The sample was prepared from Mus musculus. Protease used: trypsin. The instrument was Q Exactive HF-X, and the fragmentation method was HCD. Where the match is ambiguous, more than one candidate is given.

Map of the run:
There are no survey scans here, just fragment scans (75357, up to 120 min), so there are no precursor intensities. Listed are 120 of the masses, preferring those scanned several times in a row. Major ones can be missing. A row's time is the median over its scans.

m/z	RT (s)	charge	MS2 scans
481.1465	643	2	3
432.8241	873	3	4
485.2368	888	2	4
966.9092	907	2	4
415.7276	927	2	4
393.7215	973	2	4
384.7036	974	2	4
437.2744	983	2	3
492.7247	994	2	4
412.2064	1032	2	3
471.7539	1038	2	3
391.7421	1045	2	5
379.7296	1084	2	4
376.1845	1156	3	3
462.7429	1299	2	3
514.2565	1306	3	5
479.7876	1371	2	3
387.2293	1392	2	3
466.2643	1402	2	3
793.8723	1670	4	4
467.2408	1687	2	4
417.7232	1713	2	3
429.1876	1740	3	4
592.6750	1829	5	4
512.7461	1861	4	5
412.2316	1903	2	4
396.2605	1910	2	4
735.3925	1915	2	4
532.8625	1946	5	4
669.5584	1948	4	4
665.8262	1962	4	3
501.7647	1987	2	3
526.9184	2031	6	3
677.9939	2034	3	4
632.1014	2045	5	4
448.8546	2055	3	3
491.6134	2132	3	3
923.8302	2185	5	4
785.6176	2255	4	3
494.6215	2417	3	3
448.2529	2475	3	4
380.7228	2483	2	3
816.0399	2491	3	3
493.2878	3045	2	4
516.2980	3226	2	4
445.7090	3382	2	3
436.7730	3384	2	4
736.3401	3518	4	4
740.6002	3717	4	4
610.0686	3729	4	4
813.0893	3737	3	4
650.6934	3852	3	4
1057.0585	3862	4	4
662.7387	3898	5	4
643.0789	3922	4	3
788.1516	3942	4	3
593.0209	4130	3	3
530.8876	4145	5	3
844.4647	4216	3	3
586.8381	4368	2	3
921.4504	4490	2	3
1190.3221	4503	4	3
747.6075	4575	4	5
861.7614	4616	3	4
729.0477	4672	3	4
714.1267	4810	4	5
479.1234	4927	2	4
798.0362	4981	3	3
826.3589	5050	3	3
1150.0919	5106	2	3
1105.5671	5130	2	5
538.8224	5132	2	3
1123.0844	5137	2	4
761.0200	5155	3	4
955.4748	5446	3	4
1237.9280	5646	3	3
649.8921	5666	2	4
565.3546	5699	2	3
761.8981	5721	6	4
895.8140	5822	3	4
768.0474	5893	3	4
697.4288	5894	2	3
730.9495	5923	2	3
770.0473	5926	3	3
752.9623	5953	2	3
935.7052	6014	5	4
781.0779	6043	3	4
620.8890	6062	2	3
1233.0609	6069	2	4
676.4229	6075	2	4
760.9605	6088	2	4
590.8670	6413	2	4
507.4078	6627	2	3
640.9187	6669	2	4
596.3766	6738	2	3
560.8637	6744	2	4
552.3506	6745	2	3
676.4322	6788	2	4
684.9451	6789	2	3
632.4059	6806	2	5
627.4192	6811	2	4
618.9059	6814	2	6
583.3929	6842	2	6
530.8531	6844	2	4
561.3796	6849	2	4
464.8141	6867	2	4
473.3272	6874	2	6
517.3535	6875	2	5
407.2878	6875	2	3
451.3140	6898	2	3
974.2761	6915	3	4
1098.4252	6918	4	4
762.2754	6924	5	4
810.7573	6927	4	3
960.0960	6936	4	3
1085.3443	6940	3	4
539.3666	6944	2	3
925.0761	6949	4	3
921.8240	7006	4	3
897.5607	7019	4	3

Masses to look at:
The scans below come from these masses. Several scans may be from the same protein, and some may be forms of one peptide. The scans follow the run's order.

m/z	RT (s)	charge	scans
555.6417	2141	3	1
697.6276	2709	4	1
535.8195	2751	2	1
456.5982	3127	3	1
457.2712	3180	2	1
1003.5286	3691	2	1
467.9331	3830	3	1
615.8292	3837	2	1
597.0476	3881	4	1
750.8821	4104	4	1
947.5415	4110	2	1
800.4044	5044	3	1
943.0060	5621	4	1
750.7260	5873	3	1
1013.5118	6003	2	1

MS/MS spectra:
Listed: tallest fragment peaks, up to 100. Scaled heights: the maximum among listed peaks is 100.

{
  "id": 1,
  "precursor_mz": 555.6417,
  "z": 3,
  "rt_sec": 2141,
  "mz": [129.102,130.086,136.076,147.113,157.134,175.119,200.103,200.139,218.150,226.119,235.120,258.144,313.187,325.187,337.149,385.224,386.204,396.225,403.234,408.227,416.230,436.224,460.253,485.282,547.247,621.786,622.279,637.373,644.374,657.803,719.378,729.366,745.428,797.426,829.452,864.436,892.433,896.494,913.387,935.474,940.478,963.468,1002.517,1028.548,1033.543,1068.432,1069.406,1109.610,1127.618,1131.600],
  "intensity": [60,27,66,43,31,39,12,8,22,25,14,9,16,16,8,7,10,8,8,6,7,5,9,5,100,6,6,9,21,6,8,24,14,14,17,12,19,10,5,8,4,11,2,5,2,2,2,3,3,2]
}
Peak annotations: 147.113 is y(1)+, 403.234 is y(3)+, 644.374 is y(6)+, 829.452 is y(8)+, 1028.548 is y(10)+, 1127.618 is y(11)+, 313.187 is b(3)+, 637.373 is b(6)+, 129.102 is y(1)-H2O+, 130.086 is y(1)-NH3+, 258.144 is y(2)-NH3+, 386.204 is y(3)-NH3+, 940.478 is y(9)-NH3+, 157.134 is a(2)+, 325.187 is int PQV, 396.225 is int PQVA
Sequence: AIQPQVAQGQAAVQQK
Est. probability: 99%

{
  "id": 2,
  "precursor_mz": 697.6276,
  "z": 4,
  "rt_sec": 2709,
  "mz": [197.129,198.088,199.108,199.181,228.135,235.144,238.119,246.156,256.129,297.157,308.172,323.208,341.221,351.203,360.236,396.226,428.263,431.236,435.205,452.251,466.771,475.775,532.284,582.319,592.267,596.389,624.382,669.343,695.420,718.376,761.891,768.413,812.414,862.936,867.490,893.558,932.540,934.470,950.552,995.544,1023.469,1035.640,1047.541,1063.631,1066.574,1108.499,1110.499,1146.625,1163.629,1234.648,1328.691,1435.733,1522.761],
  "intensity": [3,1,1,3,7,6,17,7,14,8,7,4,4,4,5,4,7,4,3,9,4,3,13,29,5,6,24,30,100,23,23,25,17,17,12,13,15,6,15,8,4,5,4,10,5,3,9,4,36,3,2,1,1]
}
Peak annotations: 431.236 is y(3)+, 532.284 is y(4)+, 669.343 is y(5)+, 768.413 is y(6)+, 867.490 is y(7)+, 995.544 is y(8)+, 1066.574 is y(9)+, 1163.629 is y(10)+, 582.319 is y(10)++, 1435.733 is y(14)+, 718.376 is y(14)++, 1522.761 is y(15)+, 761.891 is y(15)++, 812.414 is y(16)++, 862.936 is y(17)++, 428.263 is b(4)+, 624.382 is b(6)+, 695.420 is b(7)+, 950.552 is b(10)+, 475.775 is b(10)++, 1063.631 is b(11)+, 932.540 is b(10)-H2O+, 466.771 is b(10)-H2O++, 596.389 is a(6)+, 197.129 is int PV, 228.135 is int QV, 238.119 is int ASP-H2O, 256.129 is int ASP, 297.157 is int PAQ, 396.226 is int PAQV
Sequence: RLASPVAPGTLTTSGGSAPAQVVHTQQR
Est. probability: 99%

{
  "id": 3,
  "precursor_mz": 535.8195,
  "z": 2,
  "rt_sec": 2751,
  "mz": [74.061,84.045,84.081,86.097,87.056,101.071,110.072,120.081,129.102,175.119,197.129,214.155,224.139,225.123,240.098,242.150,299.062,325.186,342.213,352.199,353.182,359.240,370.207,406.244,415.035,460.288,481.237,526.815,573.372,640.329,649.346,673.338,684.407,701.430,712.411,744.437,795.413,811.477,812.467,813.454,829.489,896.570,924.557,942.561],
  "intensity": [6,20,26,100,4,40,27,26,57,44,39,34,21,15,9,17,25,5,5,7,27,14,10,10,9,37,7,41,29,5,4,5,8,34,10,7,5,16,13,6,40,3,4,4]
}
Peak annotations: 175.119 is y(1)+, 359.240 is y(3)+, 460.288 is y(4)+, 573.372 is y(5)+, 701.430 is y(6)+, 829.489 is y(7)+, 242.150 is b(2)+, 370.207 is b(3)+, 684.407 is y(6)-NH3+, 811.477 is y(7)-H2O+, 812.467 is y(7)-NH3+, 406.244 is y(7)-H2O++, 924.557 is y(8)-H2O+, 224.139 is b(2)-H2O+, 225.123 is b(2)-NH3+, 352.199 is b(3)-H2O+, 353.182 is b(3)-NH3+, 481.237 is b(4)-NH3+, 101.071 is a(1)+, 214.155 is a(2)+, 342.213 is a(3)+, 526.815 is parent-H2O++, 74.061 is imm. T, 84.045 is imm. Q-NH3, 86.097 is imm. L/I
Sequence: QLQQLTALR
Est. probability: 99%

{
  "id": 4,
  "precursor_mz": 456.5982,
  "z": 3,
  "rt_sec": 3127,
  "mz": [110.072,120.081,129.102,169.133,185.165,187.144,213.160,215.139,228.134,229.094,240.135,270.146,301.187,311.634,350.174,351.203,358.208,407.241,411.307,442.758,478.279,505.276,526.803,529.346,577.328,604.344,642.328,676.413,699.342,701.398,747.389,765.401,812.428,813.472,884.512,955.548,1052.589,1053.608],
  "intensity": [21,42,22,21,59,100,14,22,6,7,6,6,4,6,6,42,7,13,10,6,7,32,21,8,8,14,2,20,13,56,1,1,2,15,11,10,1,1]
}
Peak annotations: 529.346 is y(4)+, 676.413 is y(5)+, 813.472 is y(6)+, 407.241 is y(6)++, 884.512 is y(7)+, 442.758 is y(7)++, 955.548 is y(8)+, 478.279 is y(8)++, 526.803 is y(9)++, 577.328 is y(10)++, 215.139 is b(2)+, 187.144 is a(2)+, 240.135 is int PAA, 270.146 is int TPA, 110.072 is imm. H, 120.081 is imm. F
Sequence: TITPAAHFQLLR
Est. probability: 99%
Apparently also in the isolation window: VLPVFGGPK (2+, m/z 457.28): 213.160 is b(2)+, 301.187 is y(3)+, 358.208 is y(4)+, 505.276 is y(5)+, 604.344 is y(6)+, 701.398 is y(7)+

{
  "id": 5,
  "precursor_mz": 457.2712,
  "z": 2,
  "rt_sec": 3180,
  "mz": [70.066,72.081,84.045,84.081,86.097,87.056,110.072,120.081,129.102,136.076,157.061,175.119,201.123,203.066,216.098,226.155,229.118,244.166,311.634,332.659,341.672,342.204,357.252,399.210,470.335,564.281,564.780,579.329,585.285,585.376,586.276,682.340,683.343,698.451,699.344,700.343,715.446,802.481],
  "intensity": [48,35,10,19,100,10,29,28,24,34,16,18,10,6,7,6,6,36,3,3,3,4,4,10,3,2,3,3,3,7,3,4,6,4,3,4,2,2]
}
Peak annotations: 244.166 is y(2)+, 357.252 is y(3)+, 470.335 is y(4)+, 698.451 is y(6)+, 216.098 is b(2)+, 129.102 is y(1)-H2O+, 226.155 is y(2)-H2O+, 87.056 is a(1)+, 201.123 is int ID-CO, 229.118 is int ID, 342.204 is int IDL, 70.066 is imm. P, 84.081 is imm. K-NH3, 86.097 is imm. L/I
Sequence: NTIDLLPK
Est. probability: 99%

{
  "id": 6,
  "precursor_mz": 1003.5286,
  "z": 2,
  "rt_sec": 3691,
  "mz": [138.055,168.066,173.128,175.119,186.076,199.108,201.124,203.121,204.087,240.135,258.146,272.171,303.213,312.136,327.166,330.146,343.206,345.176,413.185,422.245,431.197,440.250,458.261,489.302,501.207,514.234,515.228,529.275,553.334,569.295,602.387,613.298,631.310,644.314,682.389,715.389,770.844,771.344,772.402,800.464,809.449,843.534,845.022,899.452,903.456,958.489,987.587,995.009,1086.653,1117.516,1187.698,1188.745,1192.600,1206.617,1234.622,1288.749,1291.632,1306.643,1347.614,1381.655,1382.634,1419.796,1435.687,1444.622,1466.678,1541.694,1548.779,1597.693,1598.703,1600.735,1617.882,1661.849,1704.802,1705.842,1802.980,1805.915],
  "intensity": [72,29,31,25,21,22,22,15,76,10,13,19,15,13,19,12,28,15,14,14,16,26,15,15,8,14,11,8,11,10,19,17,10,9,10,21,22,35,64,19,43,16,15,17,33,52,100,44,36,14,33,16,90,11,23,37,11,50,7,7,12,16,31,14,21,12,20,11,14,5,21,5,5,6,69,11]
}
Peak annotations: 489.302 is y(5)+, 602.387 is y(6)+, 843.534 is y(9)+, 987.587 is y(11)+, 1086.653 is y(12)+, 1187.698 is y(13)+, 1288.749 is y(14)+, 1419.796 is y(15)+, 1617.882 is y(17)+, 809.449 is y(17)++, 515.228 is b(5)+, 138.055 is HexNAc fragment, 168.066 is HexNAc-2H2O, 186.076 is HexNAc-H2O, 204.087 is HexNAc, 1802.980 is Y0+, 240.135 is int TVG-H2O, 258.146 is int TVG, 312.136 is int PTM-H2O, 327.166 is int QPT, 330.146 is int PTM, 345.176 is int TVGS, 431.197 is int PTMT, 631.310 is int PTMTTV
Sequence: GQPTMTTVGSAAVLAGTIK plus O-linked sugar of composition HexNAc1 (+203.079 Da), site not determined
Est. probability: 90%

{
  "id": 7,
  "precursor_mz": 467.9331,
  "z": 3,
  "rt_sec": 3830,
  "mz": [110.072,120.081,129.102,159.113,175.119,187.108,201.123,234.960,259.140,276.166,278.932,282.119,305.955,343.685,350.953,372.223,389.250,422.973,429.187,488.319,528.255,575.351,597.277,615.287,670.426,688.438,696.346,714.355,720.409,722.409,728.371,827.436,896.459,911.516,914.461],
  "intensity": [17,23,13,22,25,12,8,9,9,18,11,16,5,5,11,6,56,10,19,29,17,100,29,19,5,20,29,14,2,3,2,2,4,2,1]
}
Peak annotations: 175.119 is y(1)+, 276.166 is y(2)+, 389.250 is y(3)+, 488.319 is y(4)+, 575.351 is y(5)+, 688.438 is y(6)+, 282.119 is b(3)+, 429.187 is b(4)+, 528.255 is b(5)+, 615.287 is b(6)+, 714.355 is b(7)+, 827.436 is b(8)+, 259.140 is y(2)-NH3+, 372.223 is y(3)-NH3+, 670.426 is y(6)-H2O+, 597.277 is b(6)-H2O+, 696.346 is b(7)-H2O+, 896.459 is b(9)-H2O+, 159.113 is int VS-CO, 187.108 is int VS, 201.123 is int LS, 110.072 is imm. H, 120.081 is imm. F
Sequence: SGHFVSVLSVLTR
Est. probability: 99%

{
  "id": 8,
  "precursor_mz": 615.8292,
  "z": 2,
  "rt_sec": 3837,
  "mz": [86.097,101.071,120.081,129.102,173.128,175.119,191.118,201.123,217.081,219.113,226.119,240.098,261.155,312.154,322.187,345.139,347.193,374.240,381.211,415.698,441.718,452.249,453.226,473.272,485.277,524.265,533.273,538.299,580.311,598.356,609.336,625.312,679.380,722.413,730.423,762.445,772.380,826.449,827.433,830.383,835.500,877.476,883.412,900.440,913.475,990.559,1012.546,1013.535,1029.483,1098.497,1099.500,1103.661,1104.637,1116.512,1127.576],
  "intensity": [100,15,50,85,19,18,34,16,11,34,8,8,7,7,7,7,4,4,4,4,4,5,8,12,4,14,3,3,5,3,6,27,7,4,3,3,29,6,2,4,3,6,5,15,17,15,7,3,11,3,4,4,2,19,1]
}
Peak annotations: 381.211 is y(3)+, 452.249 is y(4)+, 580.311 is y(5)+, 679.380 is y(6)+, 826.449 is y(7)+, 913.475 is y(8)+, 1012.546 is y(9)+, 219.113 is b(2)+, 129.102 is y(1)-H2O+, 201.123 is y(2)-NH3+, 191.118 is a(2)+, 101.071 is imm. Q, 120.081 is imm. F
Sequence: AFVSFVQAYAK
Est. probability: 99%

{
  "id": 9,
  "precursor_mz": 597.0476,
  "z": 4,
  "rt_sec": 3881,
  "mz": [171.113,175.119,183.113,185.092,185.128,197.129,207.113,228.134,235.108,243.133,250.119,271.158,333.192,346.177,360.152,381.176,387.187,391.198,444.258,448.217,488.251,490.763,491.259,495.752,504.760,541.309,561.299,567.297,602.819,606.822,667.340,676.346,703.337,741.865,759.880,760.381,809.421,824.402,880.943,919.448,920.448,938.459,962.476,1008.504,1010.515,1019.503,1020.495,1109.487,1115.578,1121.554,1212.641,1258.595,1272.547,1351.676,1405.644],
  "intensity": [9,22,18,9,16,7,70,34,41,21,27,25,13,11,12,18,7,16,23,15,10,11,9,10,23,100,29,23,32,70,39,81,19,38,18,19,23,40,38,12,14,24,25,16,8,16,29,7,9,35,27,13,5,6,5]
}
Peak annotations: 175.119 is y(1)+, 561.299 is y(4)+, 919.448 is y(7)+, 1020.495 is y(8)+, 1258.595 is y(10)+, 703.337 is y(11)++, 759.880 is y(12)++, 824.402 is y(13)++, 880.943 is y(14)++, 962.476 is y(15)++, 1019.503 is y(16)++, 235.108 is b(2)+, 207.113 is a(2)+, 387.187 is int EKE, 391.198 is int LNY, 760.381 is y(12)++ 13C
Sequence: YALNYLELFHTTTEQEKER
Est. probability: 99%
Apparently also in the isolation window: LEEERHTLITEMVALNPDFKPPADYKPPATR (6+, m/z 597.31): 243.133 is b(2)+, 444.258 is y(4)+, 541.309 is y(5)+, 1008.504 is b(8)+, 1115.578 is y(10)+, 1212.641 is y(11)+, 1351.676 is b(11)+

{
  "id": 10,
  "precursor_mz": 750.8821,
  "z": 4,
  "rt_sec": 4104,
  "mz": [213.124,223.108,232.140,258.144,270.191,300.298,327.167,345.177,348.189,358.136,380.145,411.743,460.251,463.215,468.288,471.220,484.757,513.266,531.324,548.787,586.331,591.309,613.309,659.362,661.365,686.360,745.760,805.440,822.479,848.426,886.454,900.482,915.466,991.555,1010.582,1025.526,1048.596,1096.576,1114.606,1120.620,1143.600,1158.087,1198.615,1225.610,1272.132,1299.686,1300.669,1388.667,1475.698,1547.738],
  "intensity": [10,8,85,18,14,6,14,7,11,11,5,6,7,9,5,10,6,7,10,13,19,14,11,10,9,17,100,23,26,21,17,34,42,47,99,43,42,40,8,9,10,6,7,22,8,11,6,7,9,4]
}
Peak annotations: 348.189 is y(3)+, 463.215 is y(4)+, 591.309 is y(5)+, 805.440 is y(7)+, 484.757 is y(8)++, 1025.526 is y(9)+, 513.266 is y(9)++, 1096.576 is y(10)+, 548.787 is y(10)++, 1225.610 is y(11)+, 613.309 is y(11)++, 1388.667 is y(12)+, 1475.698 is y(13)+, 1272.132 is y(23)++, 848.426 is y(23)+++, 258.144 is b(3)+, 345.177 is b(4)+, 223.108 is y(4)-H2O++, 327.167 is b(4)-H2O+, 358.136 is int NDQ, 380.145 is int SYE, 471.220 is int INDQ
Sequence: SAVSINDQLVKEGLASYEAGYTLKDNSK
Est. probability: 90%

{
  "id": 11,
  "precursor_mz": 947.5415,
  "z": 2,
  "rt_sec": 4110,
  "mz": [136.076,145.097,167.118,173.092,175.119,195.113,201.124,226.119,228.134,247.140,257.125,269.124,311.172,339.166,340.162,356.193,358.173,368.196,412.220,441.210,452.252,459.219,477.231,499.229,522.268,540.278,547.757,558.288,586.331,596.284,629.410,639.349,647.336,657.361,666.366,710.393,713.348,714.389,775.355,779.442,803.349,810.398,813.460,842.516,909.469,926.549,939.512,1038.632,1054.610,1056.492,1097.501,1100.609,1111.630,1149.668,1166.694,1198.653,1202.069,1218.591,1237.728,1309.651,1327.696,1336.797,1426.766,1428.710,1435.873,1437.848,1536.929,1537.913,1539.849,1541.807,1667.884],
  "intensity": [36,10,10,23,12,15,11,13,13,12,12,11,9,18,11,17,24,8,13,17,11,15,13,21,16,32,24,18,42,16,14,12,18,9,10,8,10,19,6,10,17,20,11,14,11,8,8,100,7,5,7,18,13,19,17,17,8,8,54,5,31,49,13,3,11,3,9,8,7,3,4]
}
Peak annotations: 629.410 is y(5)+, 842.516 is y(7)+, 1038.632 is y(9)+, 1166.694 is y(10)+, 1237.728 is y(11)+, 1336.797 is y(12)+, 1435.873 is y(13)+, 1536.929 is y(14)+, 173.092 is b(2)+, 358.173 is b(4)+, 459.219 is b(5)+, 558.288 is b(6)+, 657.361 is b(7)+, 1149.668 is y(10)-NH3+, 340.162 is b(4)-H2O+, 441.210 is b(5)-H2O+, 540.278 is b(6)-H2O+, 639.349 is b(7)-H2O+, 710.393 is b(8)-H2O+, 145.097 is a(2)+, 201.124 is int TV, 226.119 is int QP, 228.134 is int VQ, 257.125 is int QQ, 311.172 is int PVN, 356.193 is int VQQ
Sequence: TAGQTVVAQPVNVQQLLK
Est. probability: 99%
Apparently also in the isolation window: YGPQYGHPPPPPPPPDYGPHADSPVLM(ox)VYGLDQSK (4+, m/z 947.45): 477.231 is y(4)+, 647.336 is y(6)+, 803.349 is b(7)+, 810.398 is y(7)+, 909.469 is y(8)+

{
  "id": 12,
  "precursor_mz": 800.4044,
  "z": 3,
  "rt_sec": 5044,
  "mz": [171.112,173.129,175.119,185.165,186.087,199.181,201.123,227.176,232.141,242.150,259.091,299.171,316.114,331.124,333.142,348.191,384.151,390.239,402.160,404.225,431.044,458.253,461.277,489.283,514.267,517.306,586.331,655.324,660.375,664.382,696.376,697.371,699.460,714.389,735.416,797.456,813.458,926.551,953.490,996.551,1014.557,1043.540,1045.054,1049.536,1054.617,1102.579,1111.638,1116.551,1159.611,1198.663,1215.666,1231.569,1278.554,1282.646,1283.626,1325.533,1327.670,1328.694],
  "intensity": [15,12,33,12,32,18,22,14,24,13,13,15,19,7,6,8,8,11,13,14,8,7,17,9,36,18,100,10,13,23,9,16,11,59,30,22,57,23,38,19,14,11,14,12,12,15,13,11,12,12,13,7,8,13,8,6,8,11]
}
Peak annotations: 175.119 is y(1)+, 404.225 is y(3)+, 517.306 is y(4)+, 664.382 is y(5)+, 735.416 is y(6)+, 953.490 is y(8)+, 1116.551 is y(9)+, 1231.569 is y(10)+, 797.456 is b(7)+, 996.551 is b(9)+, 1282.646 is b(12)+, 201.123 is a(2)+, 242.150 is int VAA
Sequence: DLIREVAAQGNDYSMAFLTQR via the M+1 peak
Est. probability: 90%

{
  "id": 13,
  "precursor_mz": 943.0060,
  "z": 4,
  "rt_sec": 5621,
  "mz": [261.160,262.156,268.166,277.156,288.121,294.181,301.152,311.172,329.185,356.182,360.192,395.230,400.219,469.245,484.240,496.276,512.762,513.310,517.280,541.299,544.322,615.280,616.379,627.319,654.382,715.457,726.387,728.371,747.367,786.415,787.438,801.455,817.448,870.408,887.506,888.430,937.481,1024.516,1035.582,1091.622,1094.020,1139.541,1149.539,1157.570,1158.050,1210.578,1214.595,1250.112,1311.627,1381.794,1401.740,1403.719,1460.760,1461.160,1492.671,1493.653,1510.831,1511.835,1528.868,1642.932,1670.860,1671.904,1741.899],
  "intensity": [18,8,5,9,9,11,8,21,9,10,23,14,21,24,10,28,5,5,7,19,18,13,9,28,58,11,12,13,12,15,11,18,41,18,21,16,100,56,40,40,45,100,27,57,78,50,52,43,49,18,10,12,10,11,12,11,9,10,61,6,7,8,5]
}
Peak annotations: 294.181 is y(2)+, 395.230 is y(3)+, 496.276 is y(4)+, 627.319 is y(5)+, 726.387 is y(6)+, 937.481 is y(8)+, 469.245 is y(8)++, 1024.516 is y(9)+, 512.762 is y(9)++, 1139.541 is y(10)+, 1210.578 is y(11)+, 1311.627 is y(12)+, 1381.794 is b(13)+, 1528.868 is b(14)+, 1091.622 is b(20)++, 277.156 is y(2)-NH3+, 1511.835 is b(14)-NH3+, 261.160 is int LF, 288.121 is int TAD, 311.172 is int PNV, 541.299 is int PKDSI, 654.382 is int PKDSII
Sequence: LLLTATEKSPVDLFPKDSIIYLTADSPNVMTTFK
Est. probability: 90%

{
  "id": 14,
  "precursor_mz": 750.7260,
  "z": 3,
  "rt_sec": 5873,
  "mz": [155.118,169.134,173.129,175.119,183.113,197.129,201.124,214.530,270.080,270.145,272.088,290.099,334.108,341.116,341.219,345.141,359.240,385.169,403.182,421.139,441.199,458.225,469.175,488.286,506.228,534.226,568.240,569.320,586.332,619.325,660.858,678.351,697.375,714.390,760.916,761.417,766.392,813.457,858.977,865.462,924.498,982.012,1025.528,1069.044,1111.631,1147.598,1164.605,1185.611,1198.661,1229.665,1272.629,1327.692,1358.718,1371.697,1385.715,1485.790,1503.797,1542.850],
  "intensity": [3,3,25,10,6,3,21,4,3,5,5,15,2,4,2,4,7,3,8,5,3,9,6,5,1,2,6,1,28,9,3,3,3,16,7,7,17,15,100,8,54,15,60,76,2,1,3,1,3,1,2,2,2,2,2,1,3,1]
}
Peak annotations: 175.119 is y(1)+, 359.240 is y(3)+, 488.286 is y(4)+, 619.325 is y(5)+, 766.392 is y(6)+, 865.462 is y(7)+, 1164.605 is y(10)+, 660.858 is y(11)++, 760.916 is y(13)++, 858.977 is y(15)++, 924.498 is y(16)++, 982.012 is y(17)++, 1025.528 is y(18)++, 1069.044 is y(19)++, 201.124 is b(2)+, 403.182 is b(4)+, 534.226 is b(5)+, 1272.629 is b(12)+, 1385.715 is b(13)+, 1503.797 is y(13)-NH3+, 183.113 is b(2)-H2O+, 270.145 is b(3)-H2O+, 385.169 is b(4)-H2O+, 173.129 is a(2)+, 506.228 is a(5)+, 169.134 is int PV-CO, 197.129 is int PV, 272.088 is int SSD-H2O, 290.099 is int SSD, 334.108 is int SDM, 421.139 is int SSDM, 761.417 is y(13)++ 13C
Sequence: ISSDMPVSLRDALVFMELAR
Est. probability: 99%

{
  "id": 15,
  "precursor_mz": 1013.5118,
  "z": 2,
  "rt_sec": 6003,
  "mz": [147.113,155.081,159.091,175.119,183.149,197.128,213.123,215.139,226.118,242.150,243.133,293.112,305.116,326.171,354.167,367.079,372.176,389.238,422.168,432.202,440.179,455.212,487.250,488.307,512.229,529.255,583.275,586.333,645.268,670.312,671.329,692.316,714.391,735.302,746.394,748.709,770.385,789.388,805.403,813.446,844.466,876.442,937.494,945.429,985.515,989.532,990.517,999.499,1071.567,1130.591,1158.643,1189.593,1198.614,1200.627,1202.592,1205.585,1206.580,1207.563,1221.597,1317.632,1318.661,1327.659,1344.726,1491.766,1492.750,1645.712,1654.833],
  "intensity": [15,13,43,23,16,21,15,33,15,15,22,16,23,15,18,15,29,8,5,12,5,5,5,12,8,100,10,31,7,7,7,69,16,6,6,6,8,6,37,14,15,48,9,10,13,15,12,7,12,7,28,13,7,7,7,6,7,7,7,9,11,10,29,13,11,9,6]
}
Peak annotations: 147.113 is y(1)+, 389.238 is y(3)+, 488.307 is y(4)+, 844.466 is y(7)+, 1158.643 is y(10)+, 1344.726 is y(11)+, 1491.766 is y(12)+, 746.394 is y(12)++, 1654.833 is y(13)+, 243.133 is b(2)+, 372.176 is b(3)+, 354.167 is b(3)-H2O+, 215.139 is a(2)+, 422.168 is int EYF-H2O, 440.179 is int EYF, 159.091 is imm. W
Sequence: EIEYFWSNIEQVVEIK
Est. probability: 99%
Apparently also in the isolation window: MSDSADKPIDNDAEGVWSPDIEQSFQEALAIYPPCGR (4+, m/z 1013.72): 175.119 is y(1)+, 432.202 is y(4)+, 529.255 is y(5)+, 692.316 is y(6)+, 735.302 is b(7)+, 805.403 is y(7)+, 876.442 is y(8)+, 945.429 is b(9)+

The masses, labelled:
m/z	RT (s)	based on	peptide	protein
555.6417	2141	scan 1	AIQPQVAQGQAAVQQK	Ep400
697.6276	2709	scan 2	RLASPVAPGTLTTSGGSAPAQVVHTQQR	Ep400
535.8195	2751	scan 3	QLQQLTALR	Ep400
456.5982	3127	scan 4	TITPAAHFQLLR	Ep400
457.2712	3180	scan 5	NTIDLLPK	Ddx55
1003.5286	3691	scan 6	GQPTMTTVGSAAVLAGTIK + O-linked sugar of composition HexNAc1 (+203.079 Da) (site open)	Ep400
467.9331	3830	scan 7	SGHFVSVLSVLTR	Ep400
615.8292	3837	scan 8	AFVSFVQAYAK	Ddx55
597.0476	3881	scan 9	YALNYLELFHTTTEQEKER	Ep400
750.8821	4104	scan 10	SAVSINDQLVKEGLASYEAGYTLKDNSK	Rnf17
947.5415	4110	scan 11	TAGQTVVAQPVNVQQLLK	Ep400
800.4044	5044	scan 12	DLIREVAAQGNDYSMAFLTQR via the M+1 peak	Ep400
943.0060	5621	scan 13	LLLTATEKSPVDLFPKDSIIYLTADSPNVMTTFK	Trmt10c
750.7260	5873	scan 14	ISSDMPVSLRDALVFMELAR	Rnf17
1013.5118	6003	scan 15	EIEYFWSNIEQVVEIK	Ep400

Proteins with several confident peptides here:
- Scans 1, 2, 3, 4, 6, 7, 9, 11, 12 and 15: 10 peptides of E1A-binding protein p400 (Ep400, Q8CHI8). These scans cover residues 875-890, 1350-1362, 1791-1799, 1954-1974, 2081-2099, 2529-2547, 2583-2610, 2673-2684, 2863-2880 and 2892-2907 of its 3072 residues.
- Scans 5 and 8: 2 peptides of ATP-dependent RNA helicase DDX55 (Ddx55, Q6ZPL9). These scans cover residues 399-406 and 424-434 of its 600 residues.
- Scans 10 and 14: 2 peptides of RING finger protein 17 (Rnf17, Q99MV7). These scans cover residues 656-675 and 872-899 of its 1640 residues.